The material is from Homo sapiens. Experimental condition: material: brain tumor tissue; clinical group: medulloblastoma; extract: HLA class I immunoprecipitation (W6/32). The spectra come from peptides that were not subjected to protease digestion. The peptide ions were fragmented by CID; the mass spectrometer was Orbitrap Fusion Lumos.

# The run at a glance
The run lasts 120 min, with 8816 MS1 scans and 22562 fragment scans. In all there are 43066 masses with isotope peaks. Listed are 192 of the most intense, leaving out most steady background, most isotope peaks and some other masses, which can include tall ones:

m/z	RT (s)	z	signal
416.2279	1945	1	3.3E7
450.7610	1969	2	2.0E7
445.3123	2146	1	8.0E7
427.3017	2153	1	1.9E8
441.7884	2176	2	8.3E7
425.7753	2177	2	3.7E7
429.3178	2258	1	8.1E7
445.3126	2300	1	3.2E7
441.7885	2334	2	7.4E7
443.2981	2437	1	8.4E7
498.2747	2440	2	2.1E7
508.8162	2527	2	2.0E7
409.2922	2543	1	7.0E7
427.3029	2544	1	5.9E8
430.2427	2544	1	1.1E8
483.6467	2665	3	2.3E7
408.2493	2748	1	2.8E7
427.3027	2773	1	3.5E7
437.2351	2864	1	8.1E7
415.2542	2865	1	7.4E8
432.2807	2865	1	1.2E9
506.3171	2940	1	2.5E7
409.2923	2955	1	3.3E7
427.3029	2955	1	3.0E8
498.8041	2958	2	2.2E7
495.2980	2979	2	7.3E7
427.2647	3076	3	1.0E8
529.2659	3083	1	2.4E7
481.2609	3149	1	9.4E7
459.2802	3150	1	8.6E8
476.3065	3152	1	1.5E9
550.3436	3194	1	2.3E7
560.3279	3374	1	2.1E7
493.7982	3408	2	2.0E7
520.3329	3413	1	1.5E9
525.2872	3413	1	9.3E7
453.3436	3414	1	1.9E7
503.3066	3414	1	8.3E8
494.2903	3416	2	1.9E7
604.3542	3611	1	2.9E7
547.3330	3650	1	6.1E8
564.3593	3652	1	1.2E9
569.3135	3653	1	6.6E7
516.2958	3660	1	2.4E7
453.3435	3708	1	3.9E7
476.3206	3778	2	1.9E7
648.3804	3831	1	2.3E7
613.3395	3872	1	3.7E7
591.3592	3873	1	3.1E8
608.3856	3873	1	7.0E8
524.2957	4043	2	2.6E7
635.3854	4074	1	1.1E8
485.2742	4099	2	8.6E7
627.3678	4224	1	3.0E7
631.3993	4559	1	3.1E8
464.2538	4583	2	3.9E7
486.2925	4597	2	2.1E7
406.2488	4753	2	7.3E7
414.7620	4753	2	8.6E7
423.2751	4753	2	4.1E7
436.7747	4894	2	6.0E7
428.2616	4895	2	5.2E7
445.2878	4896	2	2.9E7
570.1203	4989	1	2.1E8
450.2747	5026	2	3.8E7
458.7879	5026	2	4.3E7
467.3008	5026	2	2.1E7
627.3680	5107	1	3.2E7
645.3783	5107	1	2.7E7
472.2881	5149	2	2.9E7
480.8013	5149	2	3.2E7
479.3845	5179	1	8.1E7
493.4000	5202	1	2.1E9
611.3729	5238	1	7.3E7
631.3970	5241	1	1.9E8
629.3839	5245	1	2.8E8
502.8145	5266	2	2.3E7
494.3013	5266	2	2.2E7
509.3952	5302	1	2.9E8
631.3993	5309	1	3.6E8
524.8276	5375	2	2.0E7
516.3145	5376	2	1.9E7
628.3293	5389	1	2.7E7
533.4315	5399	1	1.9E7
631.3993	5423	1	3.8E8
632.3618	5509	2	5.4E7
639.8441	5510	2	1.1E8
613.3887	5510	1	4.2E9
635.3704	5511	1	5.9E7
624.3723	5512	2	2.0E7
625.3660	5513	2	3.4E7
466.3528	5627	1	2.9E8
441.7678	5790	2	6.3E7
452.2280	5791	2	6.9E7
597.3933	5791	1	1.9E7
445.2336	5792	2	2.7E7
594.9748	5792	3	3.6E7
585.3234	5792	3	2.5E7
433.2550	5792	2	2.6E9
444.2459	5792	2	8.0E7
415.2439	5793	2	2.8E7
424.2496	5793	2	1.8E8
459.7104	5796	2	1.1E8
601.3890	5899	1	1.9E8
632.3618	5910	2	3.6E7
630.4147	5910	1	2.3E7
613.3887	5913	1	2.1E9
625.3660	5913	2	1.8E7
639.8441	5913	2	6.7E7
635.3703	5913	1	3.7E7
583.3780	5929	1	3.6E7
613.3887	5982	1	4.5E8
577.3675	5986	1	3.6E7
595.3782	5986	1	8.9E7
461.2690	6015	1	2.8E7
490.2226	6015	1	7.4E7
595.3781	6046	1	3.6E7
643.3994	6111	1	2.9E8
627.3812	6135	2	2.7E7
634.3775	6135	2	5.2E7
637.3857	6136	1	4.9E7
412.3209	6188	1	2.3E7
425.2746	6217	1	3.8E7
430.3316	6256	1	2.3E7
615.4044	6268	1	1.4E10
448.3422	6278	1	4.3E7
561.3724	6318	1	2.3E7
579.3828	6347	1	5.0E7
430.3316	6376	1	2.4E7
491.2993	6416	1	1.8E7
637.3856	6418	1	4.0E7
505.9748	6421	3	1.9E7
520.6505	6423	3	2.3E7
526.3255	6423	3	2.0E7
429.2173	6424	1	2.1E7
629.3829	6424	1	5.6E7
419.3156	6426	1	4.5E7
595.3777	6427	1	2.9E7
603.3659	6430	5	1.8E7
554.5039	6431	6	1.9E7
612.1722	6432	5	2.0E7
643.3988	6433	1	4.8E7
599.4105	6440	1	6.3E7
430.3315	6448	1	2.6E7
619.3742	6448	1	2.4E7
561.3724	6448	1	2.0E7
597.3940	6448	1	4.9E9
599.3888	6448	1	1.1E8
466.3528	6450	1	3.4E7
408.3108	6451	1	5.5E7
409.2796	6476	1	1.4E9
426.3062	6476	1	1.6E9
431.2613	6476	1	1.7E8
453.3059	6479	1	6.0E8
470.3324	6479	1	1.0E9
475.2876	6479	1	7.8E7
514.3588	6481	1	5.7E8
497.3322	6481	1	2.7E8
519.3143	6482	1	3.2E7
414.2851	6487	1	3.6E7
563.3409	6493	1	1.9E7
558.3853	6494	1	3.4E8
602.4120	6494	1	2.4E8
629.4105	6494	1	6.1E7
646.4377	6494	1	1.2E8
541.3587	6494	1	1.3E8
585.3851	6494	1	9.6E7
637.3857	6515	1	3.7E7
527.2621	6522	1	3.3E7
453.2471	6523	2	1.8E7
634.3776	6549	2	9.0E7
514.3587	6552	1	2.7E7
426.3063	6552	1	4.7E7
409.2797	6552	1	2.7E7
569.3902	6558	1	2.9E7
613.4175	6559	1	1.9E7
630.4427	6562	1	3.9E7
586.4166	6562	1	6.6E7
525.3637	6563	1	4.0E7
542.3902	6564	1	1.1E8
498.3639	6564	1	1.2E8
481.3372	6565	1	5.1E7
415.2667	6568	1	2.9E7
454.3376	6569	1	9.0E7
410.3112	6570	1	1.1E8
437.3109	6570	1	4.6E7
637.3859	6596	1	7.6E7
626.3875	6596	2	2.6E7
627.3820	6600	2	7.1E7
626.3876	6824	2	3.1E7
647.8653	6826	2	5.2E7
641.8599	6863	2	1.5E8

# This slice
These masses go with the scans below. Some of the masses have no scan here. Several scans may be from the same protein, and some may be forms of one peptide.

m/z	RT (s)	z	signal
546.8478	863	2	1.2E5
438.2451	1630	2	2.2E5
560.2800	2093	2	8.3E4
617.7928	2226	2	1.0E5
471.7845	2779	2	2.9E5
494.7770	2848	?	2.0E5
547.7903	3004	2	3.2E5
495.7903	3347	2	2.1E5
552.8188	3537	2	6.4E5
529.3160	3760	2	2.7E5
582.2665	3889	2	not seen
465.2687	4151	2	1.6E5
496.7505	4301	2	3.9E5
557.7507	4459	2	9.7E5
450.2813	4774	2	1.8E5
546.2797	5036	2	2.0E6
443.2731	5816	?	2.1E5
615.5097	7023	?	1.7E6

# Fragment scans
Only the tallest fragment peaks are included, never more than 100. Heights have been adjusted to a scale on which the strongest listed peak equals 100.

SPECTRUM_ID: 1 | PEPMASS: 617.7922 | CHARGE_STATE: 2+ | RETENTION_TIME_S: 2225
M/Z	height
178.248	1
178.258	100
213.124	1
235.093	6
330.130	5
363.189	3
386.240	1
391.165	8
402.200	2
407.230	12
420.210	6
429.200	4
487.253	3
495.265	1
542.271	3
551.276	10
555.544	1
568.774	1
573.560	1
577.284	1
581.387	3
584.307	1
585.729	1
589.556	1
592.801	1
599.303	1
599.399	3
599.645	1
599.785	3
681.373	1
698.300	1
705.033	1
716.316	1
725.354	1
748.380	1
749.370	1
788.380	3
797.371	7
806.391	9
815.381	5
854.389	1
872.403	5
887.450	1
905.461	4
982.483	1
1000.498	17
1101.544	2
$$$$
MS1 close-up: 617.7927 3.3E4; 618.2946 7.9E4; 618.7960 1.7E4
Best hit: DDVVGETVGKTD
Assignment confidence: 99%
Annotated peaks:
235.093  y2
363.189  y3
420.210  y4
749.370  y7
806.391  y8
905.461  y9
330.130  b3
429.200  b4
716.316  b7
815.381  b8
872.403  b9
1000.498  b10
1101.544  b11
551.276  b11++
402.200  y4-H2O
788.380  y8-H2O
887.450  y9-H2O
698.300  b7-H2O
797.371  b8-H2O
854.389  b9-H2O
982.483  b10-H2O
542.271  b11-H2O++
386.240  int(TVGK)

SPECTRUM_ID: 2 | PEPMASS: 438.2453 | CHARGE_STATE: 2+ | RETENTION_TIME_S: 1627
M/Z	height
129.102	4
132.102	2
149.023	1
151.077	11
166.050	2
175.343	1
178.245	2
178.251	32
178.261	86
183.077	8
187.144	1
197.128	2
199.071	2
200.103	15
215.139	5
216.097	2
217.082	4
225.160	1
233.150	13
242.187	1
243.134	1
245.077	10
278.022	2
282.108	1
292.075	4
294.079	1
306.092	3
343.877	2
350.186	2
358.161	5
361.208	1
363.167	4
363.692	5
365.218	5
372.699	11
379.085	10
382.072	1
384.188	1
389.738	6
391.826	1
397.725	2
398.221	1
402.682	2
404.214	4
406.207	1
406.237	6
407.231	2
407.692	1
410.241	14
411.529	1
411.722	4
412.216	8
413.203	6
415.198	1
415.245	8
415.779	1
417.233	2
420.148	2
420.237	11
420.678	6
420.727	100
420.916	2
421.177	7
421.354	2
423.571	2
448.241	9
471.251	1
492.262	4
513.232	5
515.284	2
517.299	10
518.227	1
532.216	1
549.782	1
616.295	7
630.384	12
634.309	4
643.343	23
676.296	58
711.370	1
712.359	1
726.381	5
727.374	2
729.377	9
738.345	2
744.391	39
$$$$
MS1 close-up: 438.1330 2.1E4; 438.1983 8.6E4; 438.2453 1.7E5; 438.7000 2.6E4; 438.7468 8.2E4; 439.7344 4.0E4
Best hit: KLGESQTL
Assignment confidence: 99%
Annotated peaks:
132.102  y1
233.150  y2
361.208  y3
448.241  y4
634.309  y6
242.187  b2
515.284  b5
643.343  b6
744.391  b7
372.699  b7++
215.139  y2-H2O
616.295  y6-H2O
729.377  y7-H2O
225.160  b2-NH3
410.241  b4-H2O
726.381  b7-H2O
363.692  b7-H2O++

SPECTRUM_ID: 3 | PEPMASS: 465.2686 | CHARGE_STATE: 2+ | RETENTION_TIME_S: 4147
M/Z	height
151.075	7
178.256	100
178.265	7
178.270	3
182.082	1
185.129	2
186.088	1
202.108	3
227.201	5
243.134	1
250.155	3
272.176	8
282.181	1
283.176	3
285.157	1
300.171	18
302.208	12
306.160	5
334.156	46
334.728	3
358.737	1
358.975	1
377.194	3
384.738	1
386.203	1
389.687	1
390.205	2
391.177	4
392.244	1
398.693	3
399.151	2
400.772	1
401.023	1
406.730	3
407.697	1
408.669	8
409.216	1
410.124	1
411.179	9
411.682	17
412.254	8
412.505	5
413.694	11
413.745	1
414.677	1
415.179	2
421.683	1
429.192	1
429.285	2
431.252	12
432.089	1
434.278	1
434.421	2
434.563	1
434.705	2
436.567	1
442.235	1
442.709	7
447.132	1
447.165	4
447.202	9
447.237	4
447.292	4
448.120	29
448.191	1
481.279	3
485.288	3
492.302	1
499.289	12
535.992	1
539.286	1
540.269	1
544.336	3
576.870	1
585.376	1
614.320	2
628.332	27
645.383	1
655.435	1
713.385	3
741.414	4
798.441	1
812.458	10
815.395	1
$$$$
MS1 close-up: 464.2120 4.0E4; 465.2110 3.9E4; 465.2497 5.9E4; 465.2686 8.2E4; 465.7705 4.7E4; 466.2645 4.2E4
Best hit: GQVTLELAV
Assignment confidence: 99%
Annotated peaks:
302.208  y3
431.252  y4
544.336  y5
645.383  y6
186.088  b2
285.157  b3
386.203  b4
499.289  b5
628.332  b6
741.414  b7
812.458  b8
481.279  b5-H2O

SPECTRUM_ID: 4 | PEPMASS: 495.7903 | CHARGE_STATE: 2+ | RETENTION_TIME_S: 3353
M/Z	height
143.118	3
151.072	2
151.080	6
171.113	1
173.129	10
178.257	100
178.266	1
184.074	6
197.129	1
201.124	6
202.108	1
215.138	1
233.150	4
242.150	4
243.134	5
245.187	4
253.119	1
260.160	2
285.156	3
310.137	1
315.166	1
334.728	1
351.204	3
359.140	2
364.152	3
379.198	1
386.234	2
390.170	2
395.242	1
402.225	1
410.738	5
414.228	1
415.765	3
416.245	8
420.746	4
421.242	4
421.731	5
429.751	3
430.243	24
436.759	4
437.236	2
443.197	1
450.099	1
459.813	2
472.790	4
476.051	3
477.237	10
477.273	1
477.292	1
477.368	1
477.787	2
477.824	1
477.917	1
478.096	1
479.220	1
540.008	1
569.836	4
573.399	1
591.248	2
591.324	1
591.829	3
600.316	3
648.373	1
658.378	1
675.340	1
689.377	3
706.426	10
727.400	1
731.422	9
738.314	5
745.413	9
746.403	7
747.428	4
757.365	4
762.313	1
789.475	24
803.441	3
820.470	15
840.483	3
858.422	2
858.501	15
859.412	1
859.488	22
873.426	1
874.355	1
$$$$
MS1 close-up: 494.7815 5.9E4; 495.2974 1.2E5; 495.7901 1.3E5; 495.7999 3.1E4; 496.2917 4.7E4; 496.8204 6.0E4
Best hit: GINPHVLQI
Assignment confidence: 95%
Annotated peaks:
260.160  y2
706.426  y6
820.470  y7
410.738  y7++
171.113  b2
285.156  b3
731.422  b7
859.488  b8
430.243  b8++
242.150  y2-H2O
243.134  y2-NH3
803.441  y7-NH3
402.225  y7-NH3++
421.242  b8-H2O++
421.731  b8-NH3++
143.118  a2

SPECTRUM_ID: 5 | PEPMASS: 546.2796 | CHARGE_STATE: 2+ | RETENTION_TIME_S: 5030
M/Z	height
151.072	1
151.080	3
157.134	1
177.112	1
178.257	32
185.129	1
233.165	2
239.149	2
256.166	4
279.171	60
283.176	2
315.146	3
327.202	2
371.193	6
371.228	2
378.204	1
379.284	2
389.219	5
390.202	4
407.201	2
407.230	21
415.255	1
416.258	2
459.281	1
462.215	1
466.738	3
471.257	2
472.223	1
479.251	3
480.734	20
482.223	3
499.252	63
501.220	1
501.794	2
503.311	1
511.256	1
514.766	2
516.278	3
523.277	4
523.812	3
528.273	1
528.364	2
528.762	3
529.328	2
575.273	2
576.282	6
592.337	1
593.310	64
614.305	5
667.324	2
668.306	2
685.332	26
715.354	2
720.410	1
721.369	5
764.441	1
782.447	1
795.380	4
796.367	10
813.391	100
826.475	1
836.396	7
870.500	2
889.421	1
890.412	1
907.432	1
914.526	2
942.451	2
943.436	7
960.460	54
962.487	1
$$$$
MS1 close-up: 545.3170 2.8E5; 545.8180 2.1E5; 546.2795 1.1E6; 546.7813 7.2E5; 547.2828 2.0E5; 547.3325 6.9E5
Best hit: ALADQWQFL
Assignment confidence: 99%
Annotated peaks:
279.171  y2
407.230  y3
593.310  y4
721.369  y5
836.396  y6
907.432  y7
185.129  b2
256.166  b3
371.193  b4
499.252  b5
685.332  b6
813.391  b7
960.460  b8
389.219  y3-H2O
390.202  y3-NH3
576.282  y4-NH3
889.421  y7-H2O
890.412  y7-NH3
482.223  b5-NH3
667.324  b6-H2O
668.306  b6-NH3
795.380  b7-H2O
796.367  b7-NH3
942.451  b8-H2O
943.436  b8-NH3
157.134  a2
471.257  a5
315.146  int(QW)
462.215  int(WQF)

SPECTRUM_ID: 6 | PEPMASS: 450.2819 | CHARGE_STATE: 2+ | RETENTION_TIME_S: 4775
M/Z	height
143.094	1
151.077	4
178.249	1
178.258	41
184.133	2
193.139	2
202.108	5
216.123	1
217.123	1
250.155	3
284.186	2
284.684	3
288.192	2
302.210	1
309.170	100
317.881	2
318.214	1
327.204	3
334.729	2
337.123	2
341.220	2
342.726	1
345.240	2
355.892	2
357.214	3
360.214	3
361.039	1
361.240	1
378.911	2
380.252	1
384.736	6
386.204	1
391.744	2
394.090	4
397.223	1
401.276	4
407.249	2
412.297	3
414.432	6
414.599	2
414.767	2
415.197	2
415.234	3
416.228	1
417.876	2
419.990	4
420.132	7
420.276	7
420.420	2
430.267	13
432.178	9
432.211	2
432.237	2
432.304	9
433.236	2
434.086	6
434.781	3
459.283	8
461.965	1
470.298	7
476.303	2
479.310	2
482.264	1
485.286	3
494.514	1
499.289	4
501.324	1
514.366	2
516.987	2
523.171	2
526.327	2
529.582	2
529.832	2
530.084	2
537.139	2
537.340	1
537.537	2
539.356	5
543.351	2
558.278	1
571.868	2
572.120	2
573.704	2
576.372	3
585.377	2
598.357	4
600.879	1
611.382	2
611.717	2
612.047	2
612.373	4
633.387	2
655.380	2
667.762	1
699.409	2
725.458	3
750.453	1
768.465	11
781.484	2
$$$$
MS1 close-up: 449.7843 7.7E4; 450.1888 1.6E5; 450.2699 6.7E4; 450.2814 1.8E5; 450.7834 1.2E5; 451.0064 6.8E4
Best hit: TLAAIQGLL
Assignment confidence: 85%
Annotated peaks:
302.210  y3
430.267  y4
543.351  y5
357.214  b4
470.298  b5
598.357  b6
655.380  b7
768.465  b8
526.327  y5-NH3
781.484  y8-NH3
750.453  b8-H2O

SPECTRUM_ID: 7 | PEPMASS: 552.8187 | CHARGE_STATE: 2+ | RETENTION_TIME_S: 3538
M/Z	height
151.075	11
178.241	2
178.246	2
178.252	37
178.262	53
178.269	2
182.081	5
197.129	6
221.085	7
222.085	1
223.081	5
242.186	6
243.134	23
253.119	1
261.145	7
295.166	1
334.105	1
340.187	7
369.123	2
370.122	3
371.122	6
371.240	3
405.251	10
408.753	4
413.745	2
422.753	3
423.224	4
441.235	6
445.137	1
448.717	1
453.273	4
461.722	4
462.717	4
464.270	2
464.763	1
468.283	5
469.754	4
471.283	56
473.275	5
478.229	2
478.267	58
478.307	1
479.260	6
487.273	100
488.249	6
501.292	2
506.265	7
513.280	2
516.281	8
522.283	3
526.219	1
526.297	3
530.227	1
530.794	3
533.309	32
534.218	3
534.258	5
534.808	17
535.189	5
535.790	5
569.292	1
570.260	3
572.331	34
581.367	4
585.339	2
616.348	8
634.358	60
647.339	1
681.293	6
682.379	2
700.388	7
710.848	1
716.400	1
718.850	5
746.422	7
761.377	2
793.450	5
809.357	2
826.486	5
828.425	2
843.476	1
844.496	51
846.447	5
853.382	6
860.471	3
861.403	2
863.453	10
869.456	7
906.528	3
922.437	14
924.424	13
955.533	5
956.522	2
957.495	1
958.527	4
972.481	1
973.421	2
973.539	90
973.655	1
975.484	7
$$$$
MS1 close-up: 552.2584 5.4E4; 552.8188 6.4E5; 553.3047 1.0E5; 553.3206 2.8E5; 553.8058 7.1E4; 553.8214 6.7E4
Best hit: KLYQTPLEL
Assignment confidence: 99%
Annotated peaks:
261.145  y2
471.283  y4
572.331  y5
700.388  y6
863.453  y7
242.186  b2
405.251  b3
533.309  b4
634.358  b5
844.496  b7
422.753  b7++
973.539  b8
487.273  b8++
243.134  y2-H2O
453.273  y4-H2O
682.379  y6-H2O
958.527  y8-H2O
516.281  b4-NH3
616.348  b5-H2O
826.486  b7-H2O
413.745  b7-H2O++
955.533  b8-H2O
478.267  b8-H2O++
340.187  int(PLE)
441.235  int(TPLE)
506.265  int(LYQT)

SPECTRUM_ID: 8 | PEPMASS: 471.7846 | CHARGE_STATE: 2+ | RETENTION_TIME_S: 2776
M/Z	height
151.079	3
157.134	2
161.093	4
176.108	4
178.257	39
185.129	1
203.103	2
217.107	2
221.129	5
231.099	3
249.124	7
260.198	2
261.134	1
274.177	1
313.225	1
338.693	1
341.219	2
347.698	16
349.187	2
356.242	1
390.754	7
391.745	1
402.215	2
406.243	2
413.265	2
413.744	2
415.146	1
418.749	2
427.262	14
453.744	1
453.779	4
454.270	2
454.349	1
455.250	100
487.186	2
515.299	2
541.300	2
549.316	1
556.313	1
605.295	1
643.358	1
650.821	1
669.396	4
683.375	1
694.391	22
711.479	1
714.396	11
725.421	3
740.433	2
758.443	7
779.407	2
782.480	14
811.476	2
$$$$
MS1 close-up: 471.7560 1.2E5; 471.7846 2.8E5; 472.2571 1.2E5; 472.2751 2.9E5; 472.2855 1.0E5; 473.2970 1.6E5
Best hit: ALKDQLLAA
Assignment confidence: 99%
Annotated peaks:
161.093  y2
274.177  y3
758.443  y7
185.129  b2
313.225  b3
556.313  b5
669.396  b6
782.480  b7
391.745  b7++
427.262  b8++
740.433  y7-H2O
418.749  b8-NH3++
157.134  a2

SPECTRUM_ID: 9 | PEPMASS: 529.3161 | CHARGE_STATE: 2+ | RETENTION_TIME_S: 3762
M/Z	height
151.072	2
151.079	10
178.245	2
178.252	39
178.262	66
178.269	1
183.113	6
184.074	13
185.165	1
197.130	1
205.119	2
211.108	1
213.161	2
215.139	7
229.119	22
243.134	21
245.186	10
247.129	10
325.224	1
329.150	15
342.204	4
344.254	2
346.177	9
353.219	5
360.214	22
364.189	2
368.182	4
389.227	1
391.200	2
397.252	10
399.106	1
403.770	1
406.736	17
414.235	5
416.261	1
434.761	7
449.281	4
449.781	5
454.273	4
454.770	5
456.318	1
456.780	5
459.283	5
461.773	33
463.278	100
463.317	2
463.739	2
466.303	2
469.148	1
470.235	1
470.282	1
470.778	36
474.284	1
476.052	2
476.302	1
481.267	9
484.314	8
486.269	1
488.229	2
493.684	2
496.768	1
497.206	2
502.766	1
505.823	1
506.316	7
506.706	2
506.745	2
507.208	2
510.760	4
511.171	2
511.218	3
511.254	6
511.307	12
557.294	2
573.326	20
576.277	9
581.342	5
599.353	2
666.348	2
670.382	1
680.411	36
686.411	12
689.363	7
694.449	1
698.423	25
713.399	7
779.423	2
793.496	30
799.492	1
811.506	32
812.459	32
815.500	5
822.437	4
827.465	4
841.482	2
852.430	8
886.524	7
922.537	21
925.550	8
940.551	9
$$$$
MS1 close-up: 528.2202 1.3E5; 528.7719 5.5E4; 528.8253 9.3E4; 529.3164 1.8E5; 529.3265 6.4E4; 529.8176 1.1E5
Best hit: ELSRIVLEV
Assignment confidence: 99%
Annotated peaks:
247.129  y2
360.214  y3
459.283  y4
815.500  y7
243.134  b2
486.269  b4
599.353  b5
698.423  b6
811.506  b7
940.551  b8
470.778  b8++
229.119  y2-H2O
342.204  y3-H2O
581.342  b5-H2O
680.411  b6-H2O
793.496  b7-H2O
397.252  b7-H2O++
922.537  b8-H2O
461.773  b8-H2O++
215.139  a2

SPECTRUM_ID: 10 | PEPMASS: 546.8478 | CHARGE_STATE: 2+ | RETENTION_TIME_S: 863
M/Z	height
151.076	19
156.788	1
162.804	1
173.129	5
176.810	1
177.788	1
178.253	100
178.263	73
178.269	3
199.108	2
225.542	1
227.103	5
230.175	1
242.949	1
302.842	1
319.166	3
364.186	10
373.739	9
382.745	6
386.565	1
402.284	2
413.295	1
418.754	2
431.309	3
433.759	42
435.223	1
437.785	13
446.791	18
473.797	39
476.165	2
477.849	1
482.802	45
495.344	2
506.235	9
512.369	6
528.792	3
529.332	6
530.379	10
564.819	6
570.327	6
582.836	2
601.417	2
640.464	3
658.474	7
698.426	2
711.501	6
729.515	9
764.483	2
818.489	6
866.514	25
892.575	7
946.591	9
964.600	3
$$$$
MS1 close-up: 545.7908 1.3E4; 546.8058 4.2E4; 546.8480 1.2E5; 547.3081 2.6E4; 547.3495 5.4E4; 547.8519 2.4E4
Best hit: SLYAKVRKK
Assignment confidence: 99%
Annotated peaks:
431.309  y3
530.379  y4
658.474  y5
729.515  y6
892.575  y7
446.791  y7++
364.186  b3
435.223  b4
818.489  b7
946.591  b8
473.797  b8++
512.369  y4-H2O
173.129  a2

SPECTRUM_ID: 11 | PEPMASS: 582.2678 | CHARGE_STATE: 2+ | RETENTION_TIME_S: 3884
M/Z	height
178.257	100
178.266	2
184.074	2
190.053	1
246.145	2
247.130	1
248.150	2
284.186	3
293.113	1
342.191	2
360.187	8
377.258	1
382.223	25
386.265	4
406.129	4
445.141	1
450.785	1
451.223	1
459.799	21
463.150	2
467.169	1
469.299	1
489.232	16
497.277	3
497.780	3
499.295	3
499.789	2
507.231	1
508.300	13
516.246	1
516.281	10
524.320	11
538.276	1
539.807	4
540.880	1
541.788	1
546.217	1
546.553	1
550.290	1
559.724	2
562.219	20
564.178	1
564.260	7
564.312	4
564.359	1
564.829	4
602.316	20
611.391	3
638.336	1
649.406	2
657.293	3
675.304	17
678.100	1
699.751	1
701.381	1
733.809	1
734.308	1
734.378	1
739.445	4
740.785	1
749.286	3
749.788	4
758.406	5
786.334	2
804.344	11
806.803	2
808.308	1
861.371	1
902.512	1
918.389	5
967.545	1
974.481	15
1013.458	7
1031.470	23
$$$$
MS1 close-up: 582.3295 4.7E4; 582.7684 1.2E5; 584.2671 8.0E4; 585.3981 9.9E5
Best hit: [Acetyl]-M[Oxidation]DTGVIEGGLN
Assignment confidence: 99%
Annotated peaks:
246.145  y2
360.187  y4
489.232  y5
602.316  y6
701.381  y7
758.406  y8
974.481  y10
190.053  b1
406.129  b3
463.150  b4
562.219  b5
675.304  b6
804.344  b7
861.371  b8
918.389  b9
1031.470  b10
445.141  b4-H2O
657.293  b6-H2O
786.334  b7-H2O
1013.458  b10-H2O

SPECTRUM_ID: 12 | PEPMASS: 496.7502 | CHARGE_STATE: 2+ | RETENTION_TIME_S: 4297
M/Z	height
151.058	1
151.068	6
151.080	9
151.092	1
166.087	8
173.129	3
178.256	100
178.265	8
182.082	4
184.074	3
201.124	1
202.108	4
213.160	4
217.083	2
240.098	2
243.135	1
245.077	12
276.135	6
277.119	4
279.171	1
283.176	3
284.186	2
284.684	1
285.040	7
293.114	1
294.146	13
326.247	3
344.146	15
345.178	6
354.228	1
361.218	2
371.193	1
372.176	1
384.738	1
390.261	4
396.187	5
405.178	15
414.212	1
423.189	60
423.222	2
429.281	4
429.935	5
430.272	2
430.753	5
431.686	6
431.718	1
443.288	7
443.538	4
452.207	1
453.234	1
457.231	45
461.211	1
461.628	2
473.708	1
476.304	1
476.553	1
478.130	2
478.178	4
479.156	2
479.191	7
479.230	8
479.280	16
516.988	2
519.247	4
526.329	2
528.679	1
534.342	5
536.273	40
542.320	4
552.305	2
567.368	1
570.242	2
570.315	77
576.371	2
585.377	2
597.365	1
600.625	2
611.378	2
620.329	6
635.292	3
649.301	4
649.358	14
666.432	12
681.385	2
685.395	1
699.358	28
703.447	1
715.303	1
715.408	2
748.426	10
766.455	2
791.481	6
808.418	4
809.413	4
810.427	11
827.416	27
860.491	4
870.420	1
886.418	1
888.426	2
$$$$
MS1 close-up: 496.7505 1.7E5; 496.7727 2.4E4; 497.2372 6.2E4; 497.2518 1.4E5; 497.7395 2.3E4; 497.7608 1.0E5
Best hit: DEVIIEQF
Assignment confidence: 99%
Annotated peaks:
166.087  y1
294.146  y2
423.189  y3
536.273  y4
649.358  y5
748.426  y6
245.077  b2
344.146  b3
457.231  b4
570.315  b5
699.358  b6
827.416  b7
276.135  y2-H2O
277.119  y2-NH3
405.178  y3-H2O
519.247  y4-NH3
552.305  b5-H2O
809.413  b7-H2O
217.083  a2
542.320  a5
213.160  int(VI)
243.135  int(IE)
326.247  int(VII)
371.193  int(IEQ)

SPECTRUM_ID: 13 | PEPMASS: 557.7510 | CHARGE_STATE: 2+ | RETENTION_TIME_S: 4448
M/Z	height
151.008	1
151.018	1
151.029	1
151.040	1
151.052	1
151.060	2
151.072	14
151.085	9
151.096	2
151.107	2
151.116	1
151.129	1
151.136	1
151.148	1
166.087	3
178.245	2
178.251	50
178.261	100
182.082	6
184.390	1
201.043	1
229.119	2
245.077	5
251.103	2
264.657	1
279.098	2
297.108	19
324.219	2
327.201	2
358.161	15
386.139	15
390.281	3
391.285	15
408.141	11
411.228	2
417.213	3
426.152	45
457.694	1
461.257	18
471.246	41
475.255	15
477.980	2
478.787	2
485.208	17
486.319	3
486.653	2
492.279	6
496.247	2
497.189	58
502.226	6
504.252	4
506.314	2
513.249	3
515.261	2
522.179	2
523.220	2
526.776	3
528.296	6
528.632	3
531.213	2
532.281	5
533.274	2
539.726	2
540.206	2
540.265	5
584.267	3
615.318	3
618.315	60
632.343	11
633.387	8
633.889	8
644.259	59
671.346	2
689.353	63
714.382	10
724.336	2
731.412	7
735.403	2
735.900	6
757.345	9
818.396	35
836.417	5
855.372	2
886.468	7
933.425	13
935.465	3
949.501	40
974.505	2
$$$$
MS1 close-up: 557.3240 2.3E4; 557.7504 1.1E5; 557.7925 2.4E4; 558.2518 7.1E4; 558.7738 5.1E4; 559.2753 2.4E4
Best hit: DEIIFAEDY
Assignment confidence: 99%
Annotated peaks:
182.082  y1
297.108  y2
426.152  y3
497.189  y4
644.259  y5
757.345  y6
245.077  b2
358.161  b3
471.246  b4
618.315  b5
689.353  b6
818.396  b7
933.425  b8
279.098  y2-H2O
408.141  y3-H2O
671.346  b6-H2O

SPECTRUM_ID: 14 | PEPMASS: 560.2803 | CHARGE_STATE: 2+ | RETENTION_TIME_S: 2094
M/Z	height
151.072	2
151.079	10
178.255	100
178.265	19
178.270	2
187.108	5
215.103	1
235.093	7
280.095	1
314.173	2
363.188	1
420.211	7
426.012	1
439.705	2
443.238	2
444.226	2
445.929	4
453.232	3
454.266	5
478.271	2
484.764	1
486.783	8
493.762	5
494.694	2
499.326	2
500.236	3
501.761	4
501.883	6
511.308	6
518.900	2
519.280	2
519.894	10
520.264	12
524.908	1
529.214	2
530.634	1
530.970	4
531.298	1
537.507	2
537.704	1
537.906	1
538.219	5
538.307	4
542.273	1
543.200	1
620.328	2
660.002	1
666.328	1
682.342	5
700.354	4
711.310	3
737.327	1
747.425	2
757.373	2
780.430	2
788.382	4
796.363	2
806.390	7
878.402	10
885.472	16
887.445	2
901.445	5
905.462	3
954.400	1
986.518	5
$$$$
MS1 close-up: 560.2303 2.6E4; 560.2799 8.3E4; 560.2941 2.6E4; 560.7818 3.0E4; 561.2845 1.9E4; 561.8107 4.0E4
Against scan 1, this peptide measures about 115.02 Da lighter. Recurring here: scan 1's y2, y3, y4, y8 and y9. Moved by the same mass: scan 1's b3 to 215.103 (b2 here), b4 to 314.173 (b3 here), b8 to 700.354 (b7 here), b9 to 757.373 (b8 here), b10 to 885.472 (b9 here).
Best hit: DVVGETVGKTD
Assignment confidence: 99%
Annotated peaks:
235.093  y2
363.188  y3
420.211  y4
519.280  y5
620.328  y6
806.390  y8
905.462  y9
453.232  y9++
215.103  b2
314.173  b3
500.236  b5
700.354  b7
757.373  b8
885.472  b9
443.238  b9++
986.518  b10
493.762  b10++
788.382  y8-H2O
887.445  y9-H2O
444.226  y9-H2O++
682.342  b7-H2O
484.764  b10-H2O++
187.108  a2

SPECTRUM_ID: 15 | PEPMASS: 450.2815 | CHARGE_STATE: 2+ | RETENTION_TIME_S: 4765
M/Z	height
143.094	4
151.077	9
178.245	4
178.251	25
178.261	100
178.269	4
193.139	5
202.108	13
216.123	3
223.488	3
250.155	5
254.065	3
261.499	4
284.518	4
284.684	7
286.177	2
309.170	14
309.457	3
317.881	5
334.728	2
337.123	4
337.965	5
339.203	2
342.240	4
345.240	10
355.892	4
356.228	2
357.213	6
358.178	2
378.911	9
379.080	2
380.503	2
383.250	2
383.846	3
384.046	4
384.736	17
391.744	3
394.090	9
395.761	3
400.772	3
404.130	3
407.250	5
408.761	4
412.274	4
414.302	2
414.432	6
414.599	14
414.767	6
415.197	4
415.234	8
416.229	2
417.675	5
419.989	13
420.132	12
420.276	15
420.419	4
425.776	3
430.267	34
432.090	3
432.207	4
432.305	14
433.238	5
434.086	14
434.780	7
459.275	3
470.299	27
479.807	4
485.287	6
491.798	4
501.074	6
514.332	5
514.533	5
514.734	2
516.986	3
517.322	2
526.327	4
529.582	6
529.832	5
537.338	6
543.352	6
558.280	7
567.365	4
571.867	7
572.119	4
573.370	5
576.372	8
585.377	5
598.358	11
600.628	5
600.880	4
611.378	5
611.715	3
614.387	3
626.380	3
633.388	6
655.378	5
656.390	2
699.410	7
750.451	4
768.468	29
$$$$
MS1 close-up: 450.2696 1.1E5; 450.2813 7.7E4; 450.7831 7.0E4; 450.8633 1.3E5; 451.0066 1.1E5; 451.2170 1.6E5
The same precursor as scan 6 and at about the same time. Recurring here: that scan's b4, b5, b6, b7, b8, y4 and y5.
Best hit: TLAAIQGLL
Assignment confidence: 98%
Annotated peaks:
430.267  y4
543.352  y5
614.387  y6
286.177  b3
357.213  b4
470.299  b5
598.358  b6
655.378  b7
768.468  b8
526.327  y5-NH3
339.203  b4-H2O
750.451  b8-H2O

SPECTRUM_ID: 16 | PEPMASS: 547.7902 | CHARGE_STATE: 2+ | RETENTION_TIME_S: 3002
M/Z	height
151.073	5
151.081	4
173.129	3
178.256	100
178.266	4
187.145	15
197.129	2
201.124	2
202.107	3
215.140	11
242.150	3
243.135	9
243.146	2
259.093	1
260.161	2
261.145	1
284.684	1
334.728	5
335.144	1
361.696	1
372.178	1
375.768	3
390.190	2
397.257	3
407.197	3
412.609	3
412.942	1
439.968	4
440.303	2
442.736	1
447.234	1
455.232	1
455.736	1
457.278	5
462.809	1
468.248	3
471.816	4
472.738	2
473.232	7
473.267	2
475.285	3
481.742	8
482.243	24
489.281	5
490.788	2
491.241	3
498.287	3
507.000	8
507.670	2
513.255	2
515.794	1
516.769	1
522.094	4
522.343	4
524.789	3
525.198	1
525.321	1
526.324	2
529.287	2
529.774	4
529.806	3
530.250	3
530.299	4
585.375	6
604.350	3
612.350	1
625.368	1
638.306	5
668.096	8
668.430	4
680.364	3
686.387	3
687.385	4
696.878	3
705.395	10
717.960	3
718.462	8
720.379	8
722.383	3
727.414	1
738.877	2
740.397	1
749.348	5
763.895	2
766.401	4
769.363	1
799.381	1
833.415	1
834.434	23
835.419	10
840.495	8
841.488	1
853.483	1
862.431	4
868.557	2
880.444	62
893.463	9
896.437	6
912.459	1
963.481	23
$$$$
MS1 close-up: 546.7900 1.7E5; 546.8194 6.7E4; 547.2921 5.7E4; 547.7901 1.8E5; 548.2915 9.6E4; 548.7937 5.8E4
Best hit: TLNKFTEEL
Assignment confidence: 99%
Annotated peaks:
261.145  y2
390.190  y3
491.241  y4
638.306  y5
766.401  y6
880.444  y7
215.140  b2
457.278  b4
604.350  b5
705.395  b6
834.434  b7
963.481  b8
482.243  b8++
243.135  y2-H2O
372.178  y3-H2O
862.431  y7-H2O
197.129  b2-H2O
687.385  b6-H2O
187.145  a2

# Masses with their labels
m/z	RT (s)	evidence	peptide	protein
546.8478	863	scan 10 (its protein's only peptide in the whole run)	SLYAKVRKK	TNS3 (rests on one peptide)
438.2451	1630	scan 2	KLGESQTL	SPTAN1
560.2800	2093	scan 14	DVVGETVGKTD	MAP4
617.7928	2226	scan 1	DDVVGETVGKTD	MAP4
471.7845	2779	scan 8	ALKDQLLAA	SPTAN1
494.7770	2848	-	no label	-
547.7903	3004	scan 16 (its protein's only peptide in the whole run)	TLNKFTEEL	PTP4A2 (rests on one peptide)
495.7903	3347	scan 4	GINPHVLQI	NUP98
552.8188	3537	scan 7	KLYQTPLEL	NUP98
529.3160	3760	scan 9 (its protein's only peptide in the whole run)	ELSRIVLEV	FBXO31 (rests on one peptide)
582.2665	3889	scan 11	[Acetyl]-M[Oxidation]DTGVIEGGLN	PCBP2
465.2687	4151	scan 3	GQVTLELAV	TAPBP
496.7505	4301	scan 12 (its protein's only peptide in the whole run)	DEVIIEQF	COG2 (rests on one peptide)
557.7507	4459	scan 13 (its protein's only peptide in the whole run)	DEIIFAEDY	LMCD1 (rests on one peptide)
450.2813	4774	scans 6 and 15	TLAAIQGLL	SPTAN1
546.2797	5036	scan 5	ALADQWQFL	SPTAN1
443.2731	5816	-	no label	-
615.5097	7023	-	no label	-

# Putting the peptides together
- Scans 1 and 14: 2 peptides of Microtubule-associated protein 4 (MAP4, P27816). These scans cover residues 35-46 of its 1152 residues.
- Scans 2, 5, 6, 8 and 15: 4 peptides of Spectrin alpha chain, non-erythrocytic 1 (SPTAN1, Q13813). These scans cover residues 1546-1553, 1635-1643, 1901-1909 and 2038-2046 of its 2472 residues.
- Scans 4 and 7: 2 peptides of Nuclear pore complex protein Nup98-Nup96 (NUP98, P52948). These scans cover residues 985-993 and 1213-1221 of its 1817 residues.